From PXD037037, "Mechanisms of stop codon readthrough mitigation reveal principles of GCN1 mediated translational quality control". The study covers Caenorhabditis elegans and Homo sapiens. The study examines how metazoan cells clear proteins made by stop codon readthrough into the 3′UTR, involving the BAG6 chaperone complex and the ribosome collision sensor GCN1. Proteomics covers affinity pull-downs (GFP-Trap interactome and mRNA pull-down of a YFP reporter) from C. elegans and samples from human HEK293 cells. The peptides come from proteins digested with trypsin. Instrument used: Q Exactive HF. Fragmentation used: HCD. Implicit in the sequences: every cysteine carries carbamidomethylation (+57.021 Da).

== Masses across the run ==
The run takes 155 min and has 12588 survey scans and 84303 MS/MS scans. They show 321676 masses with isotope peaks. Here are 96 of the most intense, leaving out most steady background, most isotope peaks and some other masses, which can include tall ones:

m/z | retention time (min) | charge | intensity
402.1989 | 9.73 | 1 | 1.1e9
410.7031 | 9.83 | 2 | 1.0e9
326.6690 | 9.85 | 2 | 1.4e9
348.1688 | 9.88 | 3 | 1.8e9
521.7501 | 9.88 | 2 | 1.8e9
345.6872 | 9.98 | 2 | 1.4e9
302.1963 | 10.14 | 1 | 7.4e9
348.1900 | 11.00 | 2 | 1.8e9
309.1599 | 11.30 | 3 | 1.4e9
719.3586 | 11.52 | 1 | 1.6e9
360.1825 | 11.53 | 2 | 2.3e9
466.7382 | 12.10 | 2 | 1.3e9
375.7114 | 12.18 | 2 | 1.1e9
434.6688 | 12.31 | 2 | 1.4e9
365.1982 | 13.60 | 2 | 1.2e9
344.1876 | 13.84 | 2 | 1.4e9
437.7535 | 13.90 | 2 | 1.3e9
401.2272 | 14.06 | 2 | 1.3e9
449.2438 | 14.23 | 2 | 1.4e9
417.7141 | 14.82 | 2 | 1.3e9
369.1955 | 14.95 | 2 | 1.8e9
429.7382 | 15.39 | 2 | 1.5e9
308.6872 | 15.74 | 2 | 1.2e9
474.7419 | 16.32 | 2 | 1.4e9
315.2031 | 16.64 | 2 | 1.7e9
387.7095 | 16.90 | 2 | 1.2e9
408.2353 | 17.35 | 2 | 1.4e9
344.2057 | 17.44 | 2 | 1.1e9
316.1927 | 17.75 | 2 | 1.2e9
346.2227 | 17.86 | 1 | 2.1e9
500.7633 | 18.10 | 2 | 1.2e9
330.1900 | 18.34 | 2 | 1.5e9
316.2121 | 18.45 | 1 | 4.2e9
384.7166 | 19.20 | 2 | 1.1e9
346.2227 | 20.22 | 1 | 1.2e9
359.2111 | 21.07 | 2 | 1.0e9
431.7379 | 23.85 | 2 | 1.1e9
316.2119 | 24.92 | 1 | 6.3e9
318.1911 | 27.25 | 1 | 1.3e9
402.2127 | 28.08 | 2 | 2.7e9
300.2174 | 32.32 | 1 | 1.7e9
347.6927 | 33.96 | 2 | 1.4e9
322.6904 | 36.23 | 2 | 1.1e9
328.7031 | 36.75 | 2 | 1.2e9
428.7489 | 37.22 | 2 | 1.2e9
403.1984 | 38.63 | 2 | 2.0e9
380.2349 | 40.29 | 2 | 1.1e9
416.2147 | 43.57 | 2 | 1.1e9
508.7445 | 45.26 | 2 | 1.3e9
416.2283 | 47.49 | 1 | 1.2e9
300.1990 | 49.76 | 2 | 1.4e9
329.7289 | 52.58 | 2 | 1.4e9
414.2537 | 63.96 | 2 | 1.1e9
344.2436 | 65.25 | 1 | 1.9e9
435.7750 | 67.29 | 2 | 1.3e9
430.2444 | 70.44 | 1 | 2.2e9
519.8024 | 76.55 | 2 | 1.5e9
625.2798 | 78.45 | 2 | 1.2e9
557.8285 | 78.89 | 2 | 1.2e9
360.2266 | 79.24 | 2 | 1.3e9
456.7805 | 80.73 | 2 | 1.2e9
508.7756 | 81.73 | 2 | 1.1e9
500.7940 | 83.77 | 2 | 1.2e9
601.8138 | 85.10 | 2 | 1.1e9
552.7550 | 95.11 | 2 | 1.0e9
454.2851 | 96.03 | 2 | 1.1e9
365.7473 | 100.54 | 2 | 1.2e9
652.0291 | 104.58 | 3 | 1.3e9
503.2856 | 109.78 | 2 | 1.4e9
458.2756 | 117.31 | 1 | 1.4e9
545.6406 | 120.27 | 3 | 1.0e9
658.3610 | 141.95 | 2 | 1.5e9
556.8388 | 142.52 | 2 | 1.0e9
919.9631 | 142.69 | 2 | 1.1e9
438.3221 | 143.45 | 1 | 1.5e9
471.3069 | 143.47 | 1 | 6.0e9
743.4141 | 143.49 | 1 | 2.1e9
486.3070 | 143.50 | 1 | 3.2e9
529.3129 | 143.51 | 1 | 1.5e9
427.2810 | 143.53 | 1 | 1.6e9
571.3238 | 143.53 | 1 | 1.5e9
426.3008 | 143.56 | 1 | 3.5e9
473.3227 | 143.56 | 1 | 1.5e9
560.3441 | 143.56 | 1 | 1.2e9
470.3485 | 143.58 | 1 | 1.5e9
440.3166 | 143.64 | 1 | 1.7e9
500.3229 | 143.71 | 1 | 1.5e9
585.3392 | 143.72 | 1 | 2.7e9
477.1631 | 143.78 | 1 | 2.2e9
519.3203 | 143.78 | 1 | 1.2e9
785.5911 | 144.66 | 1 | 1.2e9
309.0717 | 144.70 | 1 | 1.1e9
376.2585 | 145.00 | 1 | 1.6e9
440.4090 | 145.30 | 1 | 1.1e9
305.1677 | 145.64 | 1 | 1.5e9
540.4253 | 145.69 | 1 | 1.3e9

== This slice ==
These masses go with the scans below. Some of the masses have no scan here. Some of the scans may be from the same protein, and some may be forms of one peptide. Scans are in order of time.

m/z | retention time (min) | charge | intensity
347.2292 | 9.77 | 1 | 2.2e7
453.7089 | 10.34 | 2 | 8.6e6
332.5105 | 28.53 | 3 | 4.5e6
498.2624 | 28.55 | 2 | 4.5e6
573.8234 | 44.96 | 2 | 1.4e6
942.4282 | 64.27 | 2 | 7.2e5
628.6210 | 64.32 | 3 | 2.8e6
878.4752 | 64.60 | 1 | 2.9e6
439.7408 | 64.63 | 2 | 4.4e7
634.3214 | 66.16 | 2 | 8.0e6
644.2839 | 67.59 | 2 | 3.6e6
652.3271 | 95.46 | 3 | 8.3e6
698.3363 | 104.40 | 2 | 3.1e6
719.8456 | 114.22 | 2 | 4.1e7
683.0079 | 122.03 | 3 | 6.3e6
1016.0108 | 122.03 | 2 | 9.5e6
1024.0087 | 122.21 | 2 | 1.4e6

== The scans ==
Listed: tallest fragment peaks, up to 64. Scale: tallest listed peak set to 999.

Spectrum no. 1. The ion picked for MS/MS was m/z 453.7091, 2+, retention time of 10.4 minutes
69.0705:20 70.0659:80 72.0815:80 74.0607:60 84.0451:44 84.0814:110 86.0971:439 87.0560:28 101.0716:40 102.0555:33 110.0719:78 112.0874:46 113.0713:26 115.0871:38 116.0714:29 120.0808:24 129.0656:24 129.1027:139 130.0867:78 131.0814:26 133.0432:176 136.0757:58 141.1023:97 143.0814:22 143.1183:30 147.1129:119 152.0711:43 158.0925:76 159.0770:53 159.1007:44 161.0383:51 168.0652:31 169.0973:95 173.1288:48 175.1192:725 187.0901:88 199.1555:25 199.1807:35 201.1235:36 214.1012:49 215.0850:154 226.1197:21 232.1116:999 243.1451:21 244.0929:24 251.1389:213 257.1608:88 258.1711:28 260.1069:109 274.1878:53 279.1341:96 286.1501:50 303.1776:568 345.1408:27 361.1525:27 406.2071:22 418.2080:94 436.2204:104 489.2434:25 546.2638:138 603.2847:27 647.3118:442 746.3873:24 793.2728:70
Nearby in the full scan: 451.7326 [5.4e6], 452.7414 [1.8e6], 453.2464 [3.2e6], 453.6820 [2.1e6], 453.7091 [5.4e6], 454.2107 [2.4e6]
Best match: CVTGADQR [99%]
Protein: Polypeptide N-acetylgalactosaminyltransferase 3 (gly-3, P34678)
Peak annotations: y1 +R (175.12), y2 +Q (303.18), y3 +D (418.21), y4 +A (489.24), y5 +G (546.26), y6 +T (647.31), y7 +V (746.39), b2 +CV (260.11), b3 +T (361.15), y1-NH3 (158.09), y2-NH3 (286.15), a1 (133.04), a2 (232.11), internal GA (129.07), internal TG-CO (131.08), internal TG (159.08), internal VT-CO (173.13), internal VT (201.12), internal DQ (244.09), internal TGAD (345.14), imm(V) (72.08), imm(T) (74.06), imm(Q-NH3) (84.05), imm(Q) (101.07), imm(R-NH3) (112.09)

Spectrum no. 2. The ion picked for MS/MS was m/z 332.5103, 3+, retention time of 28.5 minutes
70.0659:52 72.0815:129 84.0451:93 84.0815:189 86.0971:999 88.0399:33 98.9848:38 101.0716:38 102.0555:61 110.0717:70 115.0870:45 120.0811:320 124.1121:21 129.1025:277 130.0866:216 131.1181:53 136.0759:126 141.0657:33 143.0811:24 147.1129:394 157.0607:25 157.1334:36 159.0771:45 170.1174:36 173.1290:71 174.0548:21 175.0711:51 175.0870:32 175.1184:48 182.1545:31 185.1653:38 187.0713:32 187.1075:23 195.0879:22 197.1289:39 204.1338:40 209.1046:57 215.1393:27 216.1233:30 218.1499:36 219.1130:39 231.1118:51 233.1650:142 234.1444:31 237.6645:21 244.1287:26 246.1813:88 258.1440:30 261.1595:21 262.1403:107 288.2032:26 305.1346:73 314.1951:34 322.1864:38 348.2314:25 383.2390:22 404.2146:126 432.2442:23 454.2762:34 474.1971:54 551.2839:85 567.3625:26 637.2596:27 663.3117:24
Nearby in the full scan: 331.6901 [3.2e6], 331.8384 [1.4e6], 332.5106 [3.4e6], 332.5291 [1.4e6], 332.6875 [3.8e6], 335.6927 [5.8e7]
Best match: SDRDYLVK [95%]
Protein: Polypeptide N-acetylgalactosaminyltransferase 3 (gly-3, P34678)
Peak annotations: y1 +K (147.11), y2 +V (246.18), b4 (474.20), b5 +Y (637.26), y1-H2O (129.10), y1-NH3 (130.09), a2 (175.07), imm(V) (72.08), imm(K-NH3) (84.08), imm(L/I) (86.10), imm(D) (88.04), imm(Y) (136.08)

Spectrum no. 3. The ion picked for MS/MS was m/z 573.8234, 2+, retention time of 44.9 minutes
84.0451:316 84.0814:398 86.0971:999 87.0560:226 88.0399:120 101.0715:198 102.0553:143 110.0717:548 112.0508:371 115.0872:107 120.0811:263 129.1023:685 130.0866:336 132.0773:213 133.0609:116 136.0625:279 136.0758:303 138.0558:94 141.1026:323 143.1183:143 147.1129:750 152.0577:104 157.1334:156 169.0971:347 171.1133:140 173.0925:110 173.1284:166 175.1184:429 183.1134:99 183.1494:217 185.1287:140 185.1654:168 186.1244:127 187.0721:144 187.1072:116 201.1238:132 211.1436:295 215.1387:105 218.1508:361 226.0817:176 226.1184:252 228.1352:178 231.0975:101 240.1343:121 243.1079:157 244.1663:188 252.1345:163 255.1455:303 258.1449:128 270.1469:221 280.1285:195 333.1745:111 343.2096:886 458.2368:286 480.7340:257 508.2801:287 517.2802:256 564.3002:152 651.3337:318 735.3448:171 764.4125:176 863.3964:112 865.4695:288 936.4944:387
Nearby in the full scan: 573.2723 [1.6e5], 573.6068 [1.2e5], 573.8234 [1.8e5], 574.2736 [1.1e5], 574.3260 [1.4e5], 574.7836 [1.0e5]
Best match: LPATISSTTQK [99%]
Protein: Receptor-mediated endocytosis protein 6 (rme-6, Q9GYH7)
Peak annotations: y1 +K (147.11), y5 (564.30), y6 +S (651.33), y7 +I (764.41), y8 +T (865.47), y9 +A (936.49), y10^2 +P (517.28), b2 +LP (211.14), y1-H2O (129.10), y1-NH3 (130.09), y2-NH3 (258.14), y10-H2O^2 (508.28), a2 (183.15), internal PAT-H2O (252.13), internal PAT (270.15), imm(Q-NH3) (84.05), imm(K-NH3) (84.08), imm(L/I) (86.10), imm(Q) (101.07)

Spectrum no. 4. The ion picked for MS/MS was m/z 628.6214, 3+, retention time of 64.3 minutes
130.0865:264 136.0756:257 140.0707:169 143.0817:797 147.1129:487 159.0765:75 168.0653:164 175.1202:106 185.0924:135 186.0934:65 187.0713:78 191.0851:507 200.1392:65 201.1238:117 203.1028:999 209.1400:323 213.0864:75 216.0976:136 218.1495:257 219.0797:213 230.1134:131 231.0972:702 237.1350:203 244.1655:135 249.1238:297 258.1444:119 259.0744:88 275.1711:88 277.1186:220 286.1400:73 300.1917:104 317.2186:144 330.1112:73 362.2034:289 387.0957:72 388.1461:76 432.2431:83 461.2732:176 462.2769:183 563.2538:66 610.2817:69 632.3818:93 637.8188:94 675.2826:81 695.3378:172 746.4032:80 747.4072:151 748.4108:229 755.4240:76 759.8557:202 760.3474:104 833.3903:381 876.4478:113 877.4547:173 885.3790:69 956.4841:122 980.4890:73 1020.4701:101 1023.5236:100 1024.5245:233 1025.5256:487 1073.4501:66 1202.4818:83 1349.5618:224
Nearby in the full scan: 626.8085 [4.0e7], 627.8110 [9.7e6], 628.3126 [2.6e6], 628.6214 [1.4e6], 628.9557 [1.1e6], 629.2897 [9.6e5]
Best match: SMFEDNSREQEVDVAK [99%]
Protein: J domain-containing protein (dnj-9, P91243)
Peak annotations: y1 +K (147.11), y2 +A (218.15), y3 +V (317.22), y4 +D (432.24), y11^2 (637.82), y12^2 +D (695.34), y13^2 +E (759.86), y14^2 +F (833.39), b2 +SM (219.08), y1-NH3 (130.09), y2-H2O (200.14), y2-NH3 (201.12), y3-NH3 (300.19), a2 (191.09), internal DVA (286.14)

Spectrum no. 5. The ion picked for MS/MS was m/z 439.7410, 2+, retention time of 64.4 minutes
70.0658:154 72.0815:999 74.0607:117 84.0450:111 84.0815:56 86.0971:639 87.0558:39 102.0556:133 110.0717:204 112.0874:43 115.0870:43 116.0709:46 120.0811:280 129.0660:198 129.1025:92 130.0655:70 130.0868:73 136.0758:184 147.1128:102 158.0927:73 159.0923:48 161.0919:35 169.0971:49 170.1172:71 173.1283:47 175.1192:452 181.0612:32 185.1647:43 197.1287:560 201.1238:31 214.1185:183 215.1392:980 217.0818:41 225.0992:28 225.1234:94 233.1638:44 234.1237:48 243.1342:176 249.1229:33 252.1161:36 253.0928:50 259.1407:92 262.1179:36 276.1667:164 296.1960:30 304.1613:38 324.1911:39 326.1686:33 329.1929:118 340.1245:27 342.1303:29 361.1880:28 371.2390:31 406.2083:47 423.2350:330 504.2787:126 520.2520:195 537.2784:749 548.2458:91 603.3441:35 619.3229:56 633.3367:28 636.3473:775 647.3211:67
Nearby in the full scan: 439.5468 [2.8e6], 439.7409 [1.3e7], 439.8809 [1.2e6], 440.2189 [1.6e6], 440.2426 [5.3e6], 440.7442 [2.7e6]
Best match: EIVNFTR [99%]
Protein: Saposin B-type domain-containing protein (spp-13, O17387)
Peak annotations: y1 +R (175.12), y2 +T (276.17), y3 +F (423.24), y4 +N (537.28), y5 +V (636.35), b2 +EI (243.13), y1-NH3 (158.09), y2-NH3 (259.14), y3-NH3 (406.21), y4-NH3 (520.25), y5-NH3 (619.32), b2-H2O (225.12), b3-H2O (324.19), a1 (102.06), a2 (215.14), internal VN (214.12), internal NF-CO (234.12), internal FT (249.12), internal NF (262.12), internal VNF (361.19), imm(V) (72.08), imm(T) (74.06), imm(E-H2O) (84.05), imm(L/I) (86.10), imm(N) (87.06), imm(R-NH3) (112.09), imm(F) (120.08)

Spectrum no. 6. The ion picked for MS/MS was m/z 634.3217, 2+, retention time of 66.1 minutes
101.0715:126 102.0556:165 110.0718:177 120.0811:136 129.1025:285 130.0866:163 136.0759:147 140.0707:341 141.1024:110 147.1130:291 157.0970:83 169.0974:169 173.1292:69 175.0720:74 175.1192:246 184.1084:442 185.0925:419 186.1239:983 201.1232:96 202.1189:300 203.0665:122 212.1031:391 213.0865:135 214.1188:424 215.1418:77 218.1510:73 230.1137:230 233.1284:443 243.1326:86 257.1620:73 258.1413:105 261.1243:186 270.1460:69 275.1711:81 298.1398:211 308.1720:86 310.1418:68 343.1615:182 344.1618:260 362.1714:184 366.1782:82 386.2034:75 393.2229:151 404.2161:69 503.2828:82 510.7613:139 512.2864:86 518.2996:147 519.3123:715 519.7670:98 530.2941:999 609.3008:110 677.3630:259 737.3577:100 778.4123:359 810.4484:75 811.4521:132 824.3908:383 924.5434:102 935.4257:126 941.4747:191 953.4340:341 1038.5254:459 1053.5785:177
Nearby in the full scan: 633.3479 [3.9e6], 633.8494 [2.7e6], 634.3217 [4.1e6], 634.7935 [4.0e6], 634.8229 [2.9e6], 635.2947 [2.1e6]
Best match: QTPYTFPGGTAK [98%]
Protein: Polypeptide N-acetylgalactosaminyltransferase 3 (gly-3, P34678)
Peak annotations: y1 +K (147.11), y2 +A (218.15), y6 (530.29), y7 +F (677.36), y8 +T (778.41), y9 +Y (941.47), y10 +P (1038.53), y10^2 (519.77), b2 +QT (230.11), y1-H2O (129.10), y1-NH3 (130.09), y2-NH3 (201.12), y6-H2O (512.29), y10-H2O^2 (510.76), b2-H2O (212.10), b2-NH3 (213.09), b3-NH3 (310.14), a1 (101.07), a2 (202.12), internal TPY-H2O (344.16), internal TPY (362.17), imm(F) (120.08), imm(Y) (136.08)
Apparently also in the isolation window: DSIESQTDAFR (2+, m/z 634.79): y1 (175.12), b2 (203.07), y3 (393.22), y5 (609.30), y6 (737.36), y7 (824.39), y8 (953.43)

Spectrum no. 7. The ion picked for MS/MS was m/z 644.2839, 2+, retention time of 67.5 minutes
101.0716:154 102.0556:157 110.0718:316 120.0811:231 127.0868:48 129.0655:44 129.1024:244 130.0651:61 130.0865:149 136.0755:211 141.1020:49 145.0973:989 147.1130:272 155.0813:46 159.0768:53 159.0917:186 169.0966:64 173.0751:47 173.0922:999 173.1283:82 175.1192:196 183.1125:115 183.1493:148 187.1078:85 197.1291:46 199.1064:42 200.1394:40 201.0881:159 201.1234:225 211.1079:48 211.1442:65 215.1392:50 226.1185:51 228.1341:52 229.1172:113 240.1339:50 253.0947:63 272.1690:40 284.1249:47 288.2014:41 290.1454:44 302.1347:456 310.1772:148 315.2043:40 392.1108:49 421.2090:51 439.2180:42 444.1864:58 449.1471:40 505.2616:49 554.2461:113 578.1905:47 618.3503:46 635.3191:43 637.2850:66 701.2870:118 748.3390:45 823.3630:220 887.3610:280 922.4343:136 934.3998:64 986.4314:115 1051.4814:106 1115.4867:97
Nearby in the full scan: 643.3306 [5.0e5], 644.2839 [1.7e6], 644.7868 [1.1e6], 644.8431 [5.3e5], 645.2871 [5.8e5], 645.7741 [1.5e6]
Best match: TAEVWM(+15.99)DEYK [99%]
Protein: Polypeptide N-acetylgalactosaminyltransferase 3 (gly-3, P34678) (or a close relative)
Peak annotations: y1 +K (147.11), y2 +Y (310.18), y3 +E (439.22), y4 +D (554.25), y5 +M(+15.99) (701.29), y6 +W (887.36), y6^2 (444.19), y7 +V (986.43), b2 +TA (173.09), b3 +E (302.13), y1-H2O (129.10), y1-NH3 (130.09), y3-H2O (421.21), y5-CH4SO (637.29), y6-CH4SO (823.36), y7-CH4SO (922.43), y8-CH4SO (1051.48), b2-H2O (155.08), b3-H2O (284.12), a2 (145.10), internal AE (201.09), internal EV-CO (201.12), internal EV-H2O (211.11), internal EV (229.12), internal M(+15.99)DE (392.11), internal WM(+15.99)D (449.15), internal WM(+15.99)DE (578.19), imm(E) (102.06), imm(Y) (136.08), imm(W) (159.09)

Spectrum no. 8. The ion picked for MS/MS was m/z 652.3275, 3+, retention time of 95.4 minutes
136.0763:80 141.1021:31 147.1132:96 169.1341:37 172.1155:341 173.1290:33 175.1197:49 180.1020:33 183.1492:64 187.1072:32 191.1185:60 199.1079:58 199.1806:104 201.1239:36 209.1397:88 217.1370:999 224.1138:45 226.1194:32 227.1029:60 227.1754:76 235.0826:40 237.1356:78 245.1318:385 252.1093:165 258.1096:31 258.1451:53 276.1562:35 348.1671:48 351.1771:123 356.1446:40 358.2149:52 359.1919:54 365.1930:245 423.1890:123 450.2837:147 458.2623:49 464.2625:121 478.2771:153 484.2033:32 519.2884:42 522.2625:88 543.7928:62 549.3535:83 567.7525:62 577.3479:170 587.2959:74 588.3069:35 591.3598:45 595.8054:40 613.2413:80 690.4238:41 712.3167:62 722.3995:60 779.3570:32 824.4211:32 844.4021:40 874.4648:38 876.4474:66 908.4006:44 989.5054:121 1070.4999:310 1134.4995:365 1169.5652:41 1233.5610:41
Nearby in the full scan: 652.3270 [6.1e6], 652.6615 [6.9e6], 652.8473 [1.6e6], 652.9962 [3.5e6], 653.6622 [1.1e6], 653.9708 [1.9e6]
Best match: MLILNHVPEEQEVM(+15.99)EK [99%]
Protein: Saposin B-type domain-containing protein (spp-13, O17387)
Peak annotations: y1 +K (147.11), y2 +E (276.16), y3 +M(+15.99) (423.19), y4 +V (522.26), y6 +QE (779.36), y7 +E (908.40), y9 +PE (1134.50), y9^2 (567.75), y10 +V (1233.56), b2 +ML (245.13), b3 +I (358.21), b6 +LNH (722.40), y2-H2O (258.15), y3-CH4SO (359.19), y4-CH4SO (458.26), y7-CH4SO (844.40), y9-CH4SO (1070.50), y10-CH4SO (1169.57), a2 (217.14), internal NHV (351.18), internal PEE (356.14), internal LNH (365.19), internal LNHV (464.26), internal ILNH (478.28), internal PEEQ (484.20), internal PEEQE (613.24), internal PEEQEV (712.32)

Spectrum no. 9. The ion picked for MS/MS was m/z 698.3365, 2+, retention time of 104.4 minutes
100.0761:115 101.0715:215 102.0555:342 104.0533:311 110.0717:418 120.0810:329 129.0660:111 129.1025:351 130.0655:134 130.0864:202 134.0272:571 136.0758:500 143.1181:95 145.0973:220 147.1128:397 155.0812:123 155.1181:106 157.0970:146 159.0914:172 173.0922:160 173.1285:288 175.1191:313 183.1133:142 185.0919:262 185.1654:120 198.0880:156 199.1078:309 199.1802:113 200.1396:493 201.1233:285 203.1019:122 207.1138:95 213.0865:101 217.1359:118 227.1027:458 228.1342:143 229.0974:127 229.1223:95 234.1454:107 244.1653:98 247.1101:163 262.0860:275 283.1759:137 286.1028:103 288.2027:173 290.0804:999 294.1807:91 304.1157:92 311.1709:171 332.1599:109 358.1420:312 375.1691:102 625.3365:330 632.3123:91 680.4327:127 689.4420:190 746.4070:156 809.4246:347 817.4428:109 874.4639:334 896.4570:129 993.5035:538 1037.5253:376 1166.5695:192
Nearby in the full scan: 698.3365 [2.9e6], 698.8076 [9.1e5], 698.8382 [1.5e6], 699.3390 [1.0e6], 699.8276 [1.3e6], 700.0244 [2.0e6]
Best match: none found

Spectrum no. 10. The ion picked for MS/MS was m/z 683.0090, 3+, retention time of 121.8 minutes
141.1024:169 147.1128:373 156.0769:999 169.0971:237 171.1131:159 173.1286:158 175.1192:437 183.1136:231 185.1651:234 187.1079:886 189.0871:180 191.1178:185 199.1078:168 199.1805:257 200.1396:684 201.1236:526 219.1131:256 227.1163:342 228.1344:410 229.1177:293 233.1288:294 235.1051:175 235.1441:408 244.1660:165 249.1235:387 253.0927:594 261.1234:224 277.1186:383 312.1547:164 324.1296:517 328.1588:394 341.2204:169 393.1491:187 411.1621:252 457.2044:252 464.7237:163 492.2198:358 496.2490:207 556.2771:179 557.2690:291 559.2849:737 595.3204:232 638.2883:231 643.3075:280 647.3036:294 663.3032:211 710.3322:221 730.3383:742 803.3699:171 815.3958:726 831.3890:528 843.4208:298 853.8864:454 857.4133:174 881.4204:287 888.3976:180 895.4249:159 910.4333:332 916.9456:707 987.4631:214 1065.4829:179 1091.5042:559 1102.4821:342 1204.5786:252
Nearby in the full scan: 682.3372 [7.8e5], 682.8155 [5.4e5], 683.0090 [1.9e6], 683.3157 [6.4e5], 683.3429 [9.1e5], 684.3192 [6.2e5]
Best match: KPEEYP(+15.99)APYLLSSVETAH [30%] or KPEEYPAP(+15.99)YLLSSVETAH [25%] or KP(+15.99)EEYPAPYLLSSVETAH [15%] or anything else [30%]
The doubt is over which residue is modified.
Protein: Uncharacterized protein K12H4.5 (K12H4.5, P34526), if the peptide is right
Peak annotations for the first candidate: y1 +H (156.08), y2 +A (227.12), y3 +T (328.16), y4 +E (457.20), y5 +V (556.28), y6 +S (643.31), y7 +S (730.34), y8 +L (843.42), b5 (647.30), b7 +P(+15.99)A (831.39), b8^2 +P (464.72), b9 +Y (1091.50), b10 +L (1204.58), b3-H2O^2 (169.10), b8-H2O (910.43)

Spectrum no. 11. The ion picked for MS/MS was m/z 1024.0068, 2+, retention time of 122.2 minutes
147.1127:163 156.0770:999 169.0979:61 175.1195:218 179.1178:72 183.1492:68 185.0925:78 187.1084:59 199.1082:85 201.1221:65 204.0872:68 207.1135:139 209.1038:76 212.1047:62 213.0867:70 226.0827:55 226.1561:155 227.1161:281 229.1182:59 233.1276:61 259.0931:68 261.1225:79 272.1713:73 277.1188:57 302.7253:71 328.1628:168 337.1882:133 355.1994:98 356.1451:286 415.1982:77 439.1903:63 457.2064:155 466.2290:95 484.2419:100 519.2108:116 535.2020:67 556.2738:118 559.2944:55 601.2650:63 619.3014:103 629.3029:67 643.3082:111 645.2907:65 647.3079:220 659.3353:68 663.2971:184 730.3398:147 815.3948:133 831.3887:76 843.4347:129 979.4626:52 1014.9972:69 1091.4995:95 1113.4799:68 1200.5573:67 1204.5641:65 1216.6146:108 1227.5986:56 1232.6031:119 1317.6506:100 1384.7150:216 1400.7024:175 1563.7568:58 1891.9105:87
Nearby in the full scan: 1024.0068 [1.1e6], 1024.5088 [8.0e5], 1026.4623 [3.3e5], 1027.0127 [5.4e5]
Best match: KPEEYPAP(+15.99)YLLSSVETAH [40%] or KPEEYP(+15.99)APYLLSSVETAH [30%] or anything else [30%]
The doubt is over which residue is modified.
Protein: Uncharacterized protein K12H4.5 (K12H4.5, P34526), if the peptide is right
Peak annotations for the first candidate: y1 +H (156.08), y2 +A (227.12), y3 +T (328.16), y4 +E (457.21), y5 +V (556.27), y6 +S (643.31), y7 +S (730.34), y8 +L (843.43), y11 +P(+15.99)YL (1232.60), y13 +PA (1400.70), y14 +Y (1563.76), b2 +KP (226.16), b3 +E (355.20), b4 +E (484.24), b5 +Y (647.31), b7 +PA (815.39), b9 +P(+15.99)Y (1091.50), b11 +LL (1317.65), b11^2 (659.34), b17 (1891.91), y2-H2O (209.10), y4-H2O (439.19), b3-H2O (337.19), b4-H2O (466.23), b5-H2O (629.30), prec-H2O^2 (1015.00), internal PA (169.10), internal AP(+15.99) (185.09), internal SV (187.11), internal LS (201.12), internal VE (229.12), internal YP-CO (233.13), internal EE (259.09), internal YP (261.12), internal P(+15.99)Y (277.12), internal PEE (356.15), internal PEEY (519.21)

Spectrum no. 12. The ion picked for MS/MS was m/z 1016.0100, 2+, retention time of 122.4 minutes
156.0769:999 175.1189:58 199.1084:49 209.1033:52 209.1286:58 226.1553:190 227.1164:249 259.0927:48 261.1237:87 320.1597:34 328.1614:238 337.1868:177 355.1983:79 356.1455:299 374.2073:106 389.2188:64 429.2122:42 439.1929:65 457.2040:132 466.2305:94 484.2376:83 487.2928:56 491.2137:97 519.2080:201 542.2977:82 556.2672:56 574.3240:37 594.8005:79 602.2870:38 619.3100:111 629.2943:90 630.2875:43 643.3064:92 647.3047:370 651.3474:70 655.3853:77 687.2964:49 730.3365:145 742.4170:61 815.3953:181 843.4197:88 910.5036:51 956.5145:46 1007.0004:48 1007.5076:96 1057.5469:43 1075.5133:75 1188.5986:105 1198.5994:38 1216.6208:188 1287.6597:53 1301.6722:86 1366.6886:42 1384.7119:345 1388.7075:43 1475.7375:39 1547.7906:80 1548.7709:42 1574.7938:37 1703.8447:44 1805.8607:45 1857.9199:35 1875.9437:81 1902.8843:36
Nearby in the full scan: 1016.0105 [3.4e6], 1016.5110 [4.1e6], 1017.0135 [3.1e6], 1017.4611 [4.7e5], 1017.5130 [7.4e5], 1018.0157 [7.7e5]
Best match: KPEEYPAPYLLSSVETAH [98%]
Protein: Uncharacterized protein K12H4.5 (K12H4.5, P34526)
Peak annotations: y1 +H (156.08), y2 +A (227.12), y3 +T (328.16), y4 +E (457.20), y5 +V (556.27), y6 +S (643.31), y7 +S (730.34), y8 +L (843.42), y9 +L (956.51), y11 +PY (1216.62), y12 +A (1287.66), y13 +P (1384.71), y14 +Y (1547.79), y16 +EE (1805.86), b2 +KP (226.16), b3 +E (355.20), b4 +E (484.24), b5 +Y (647.30), b7 +PA (815.40), b9 +PY (1075.51), b10 +L (1188.60), b10^2 (594.80), b11 +L (1301.67), b11^2 (651.35), b12 +S (1388.71), b13 +S (1475.74), b14 +V (1574.79), b15 +E (1703.84), b17 +TA (1875.94), y2-H2O (209.10), y4-H2O (439.19), y11-H2O (1198.60), y13-H2O (1366.69), b2-NH3 (209.13), b3-H2O (337.19), b4-H2O (466.23), b5-H2O (629.29), b17-H2O (1857.92), a5 (619.31), prec-H2O^2 (1007.00), prec-NH3^2 (1007.51), internal EE (259.09), internal YP (261.12), internal PEE (356.15), internal PYL (374.21), internal YPAP (429.21), internal PYLL (487.29), internal PEEY (519.21), internal PAPYL (542.30), internal PYLLS (574.32), internal PAPYLL (655.39), internal PEEYPA (687.30)

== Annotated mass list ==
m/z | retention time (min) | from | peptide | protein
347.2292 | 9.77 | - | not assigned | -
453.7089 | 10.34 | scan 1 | CVTGADQR | gly-3
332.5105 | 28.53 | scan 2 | SDRDYLVK | gly-3
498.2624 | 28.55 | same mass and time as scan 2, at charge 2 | SDRDYLVK | gly-3
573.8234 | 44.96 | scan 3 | LPATISSTTQK | rme-6
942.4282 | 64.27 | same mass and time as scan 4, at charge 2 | SMFEDNSREQEVDVAK | dnj-9
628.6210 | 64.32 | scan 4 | SMFEDNSREQEVDVAK | dnj-9
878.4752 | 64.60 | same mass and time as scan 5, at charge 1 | EIVNFTR | spp-13
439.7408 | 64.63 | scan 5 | EIVNFTR | spp-13
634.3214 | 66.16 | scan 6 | QTPYTFPGGTAK | gly-3
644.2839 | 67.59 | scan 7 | TAEVWM(+15.99)DEYK | gly-3 (or a close relative)
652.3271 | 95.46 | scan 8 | MLILNHVPEEQEVM(+15.99)EK | spp-13
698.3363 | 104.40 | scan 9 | not assigned | -
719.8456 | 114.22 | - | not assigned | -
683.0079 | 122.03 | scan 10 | KPEEYP(+15.99)APYLLSSVETAH (only a guess) | K12H4.5, if the peptide is right
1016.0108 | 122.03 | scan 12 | KPEEYPAPYLLSSVETAH | K12H4.5
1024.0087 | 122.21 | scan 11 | KPEEYPAP(+15.99)YLLSSVETAH (only a guess) | K12H4.5, if the peptide is right

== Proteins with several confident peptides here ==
- Scans 1, 2, 6 and 7: 4 peptides of Polypeptide N-acetylgalactosaminyltransferase 3 (gly-3, P34678). These scans cover residues 212-219, 403-414, 423-432 and 582-589 of its 612 residues. 1 of the peptides could also come from a close relative.
- Scans 5 and 8: 2 peptides of Saposin B-type domain-containing protein (spp-13, O17387). These scans cover residues 58-80 of its 125 residues.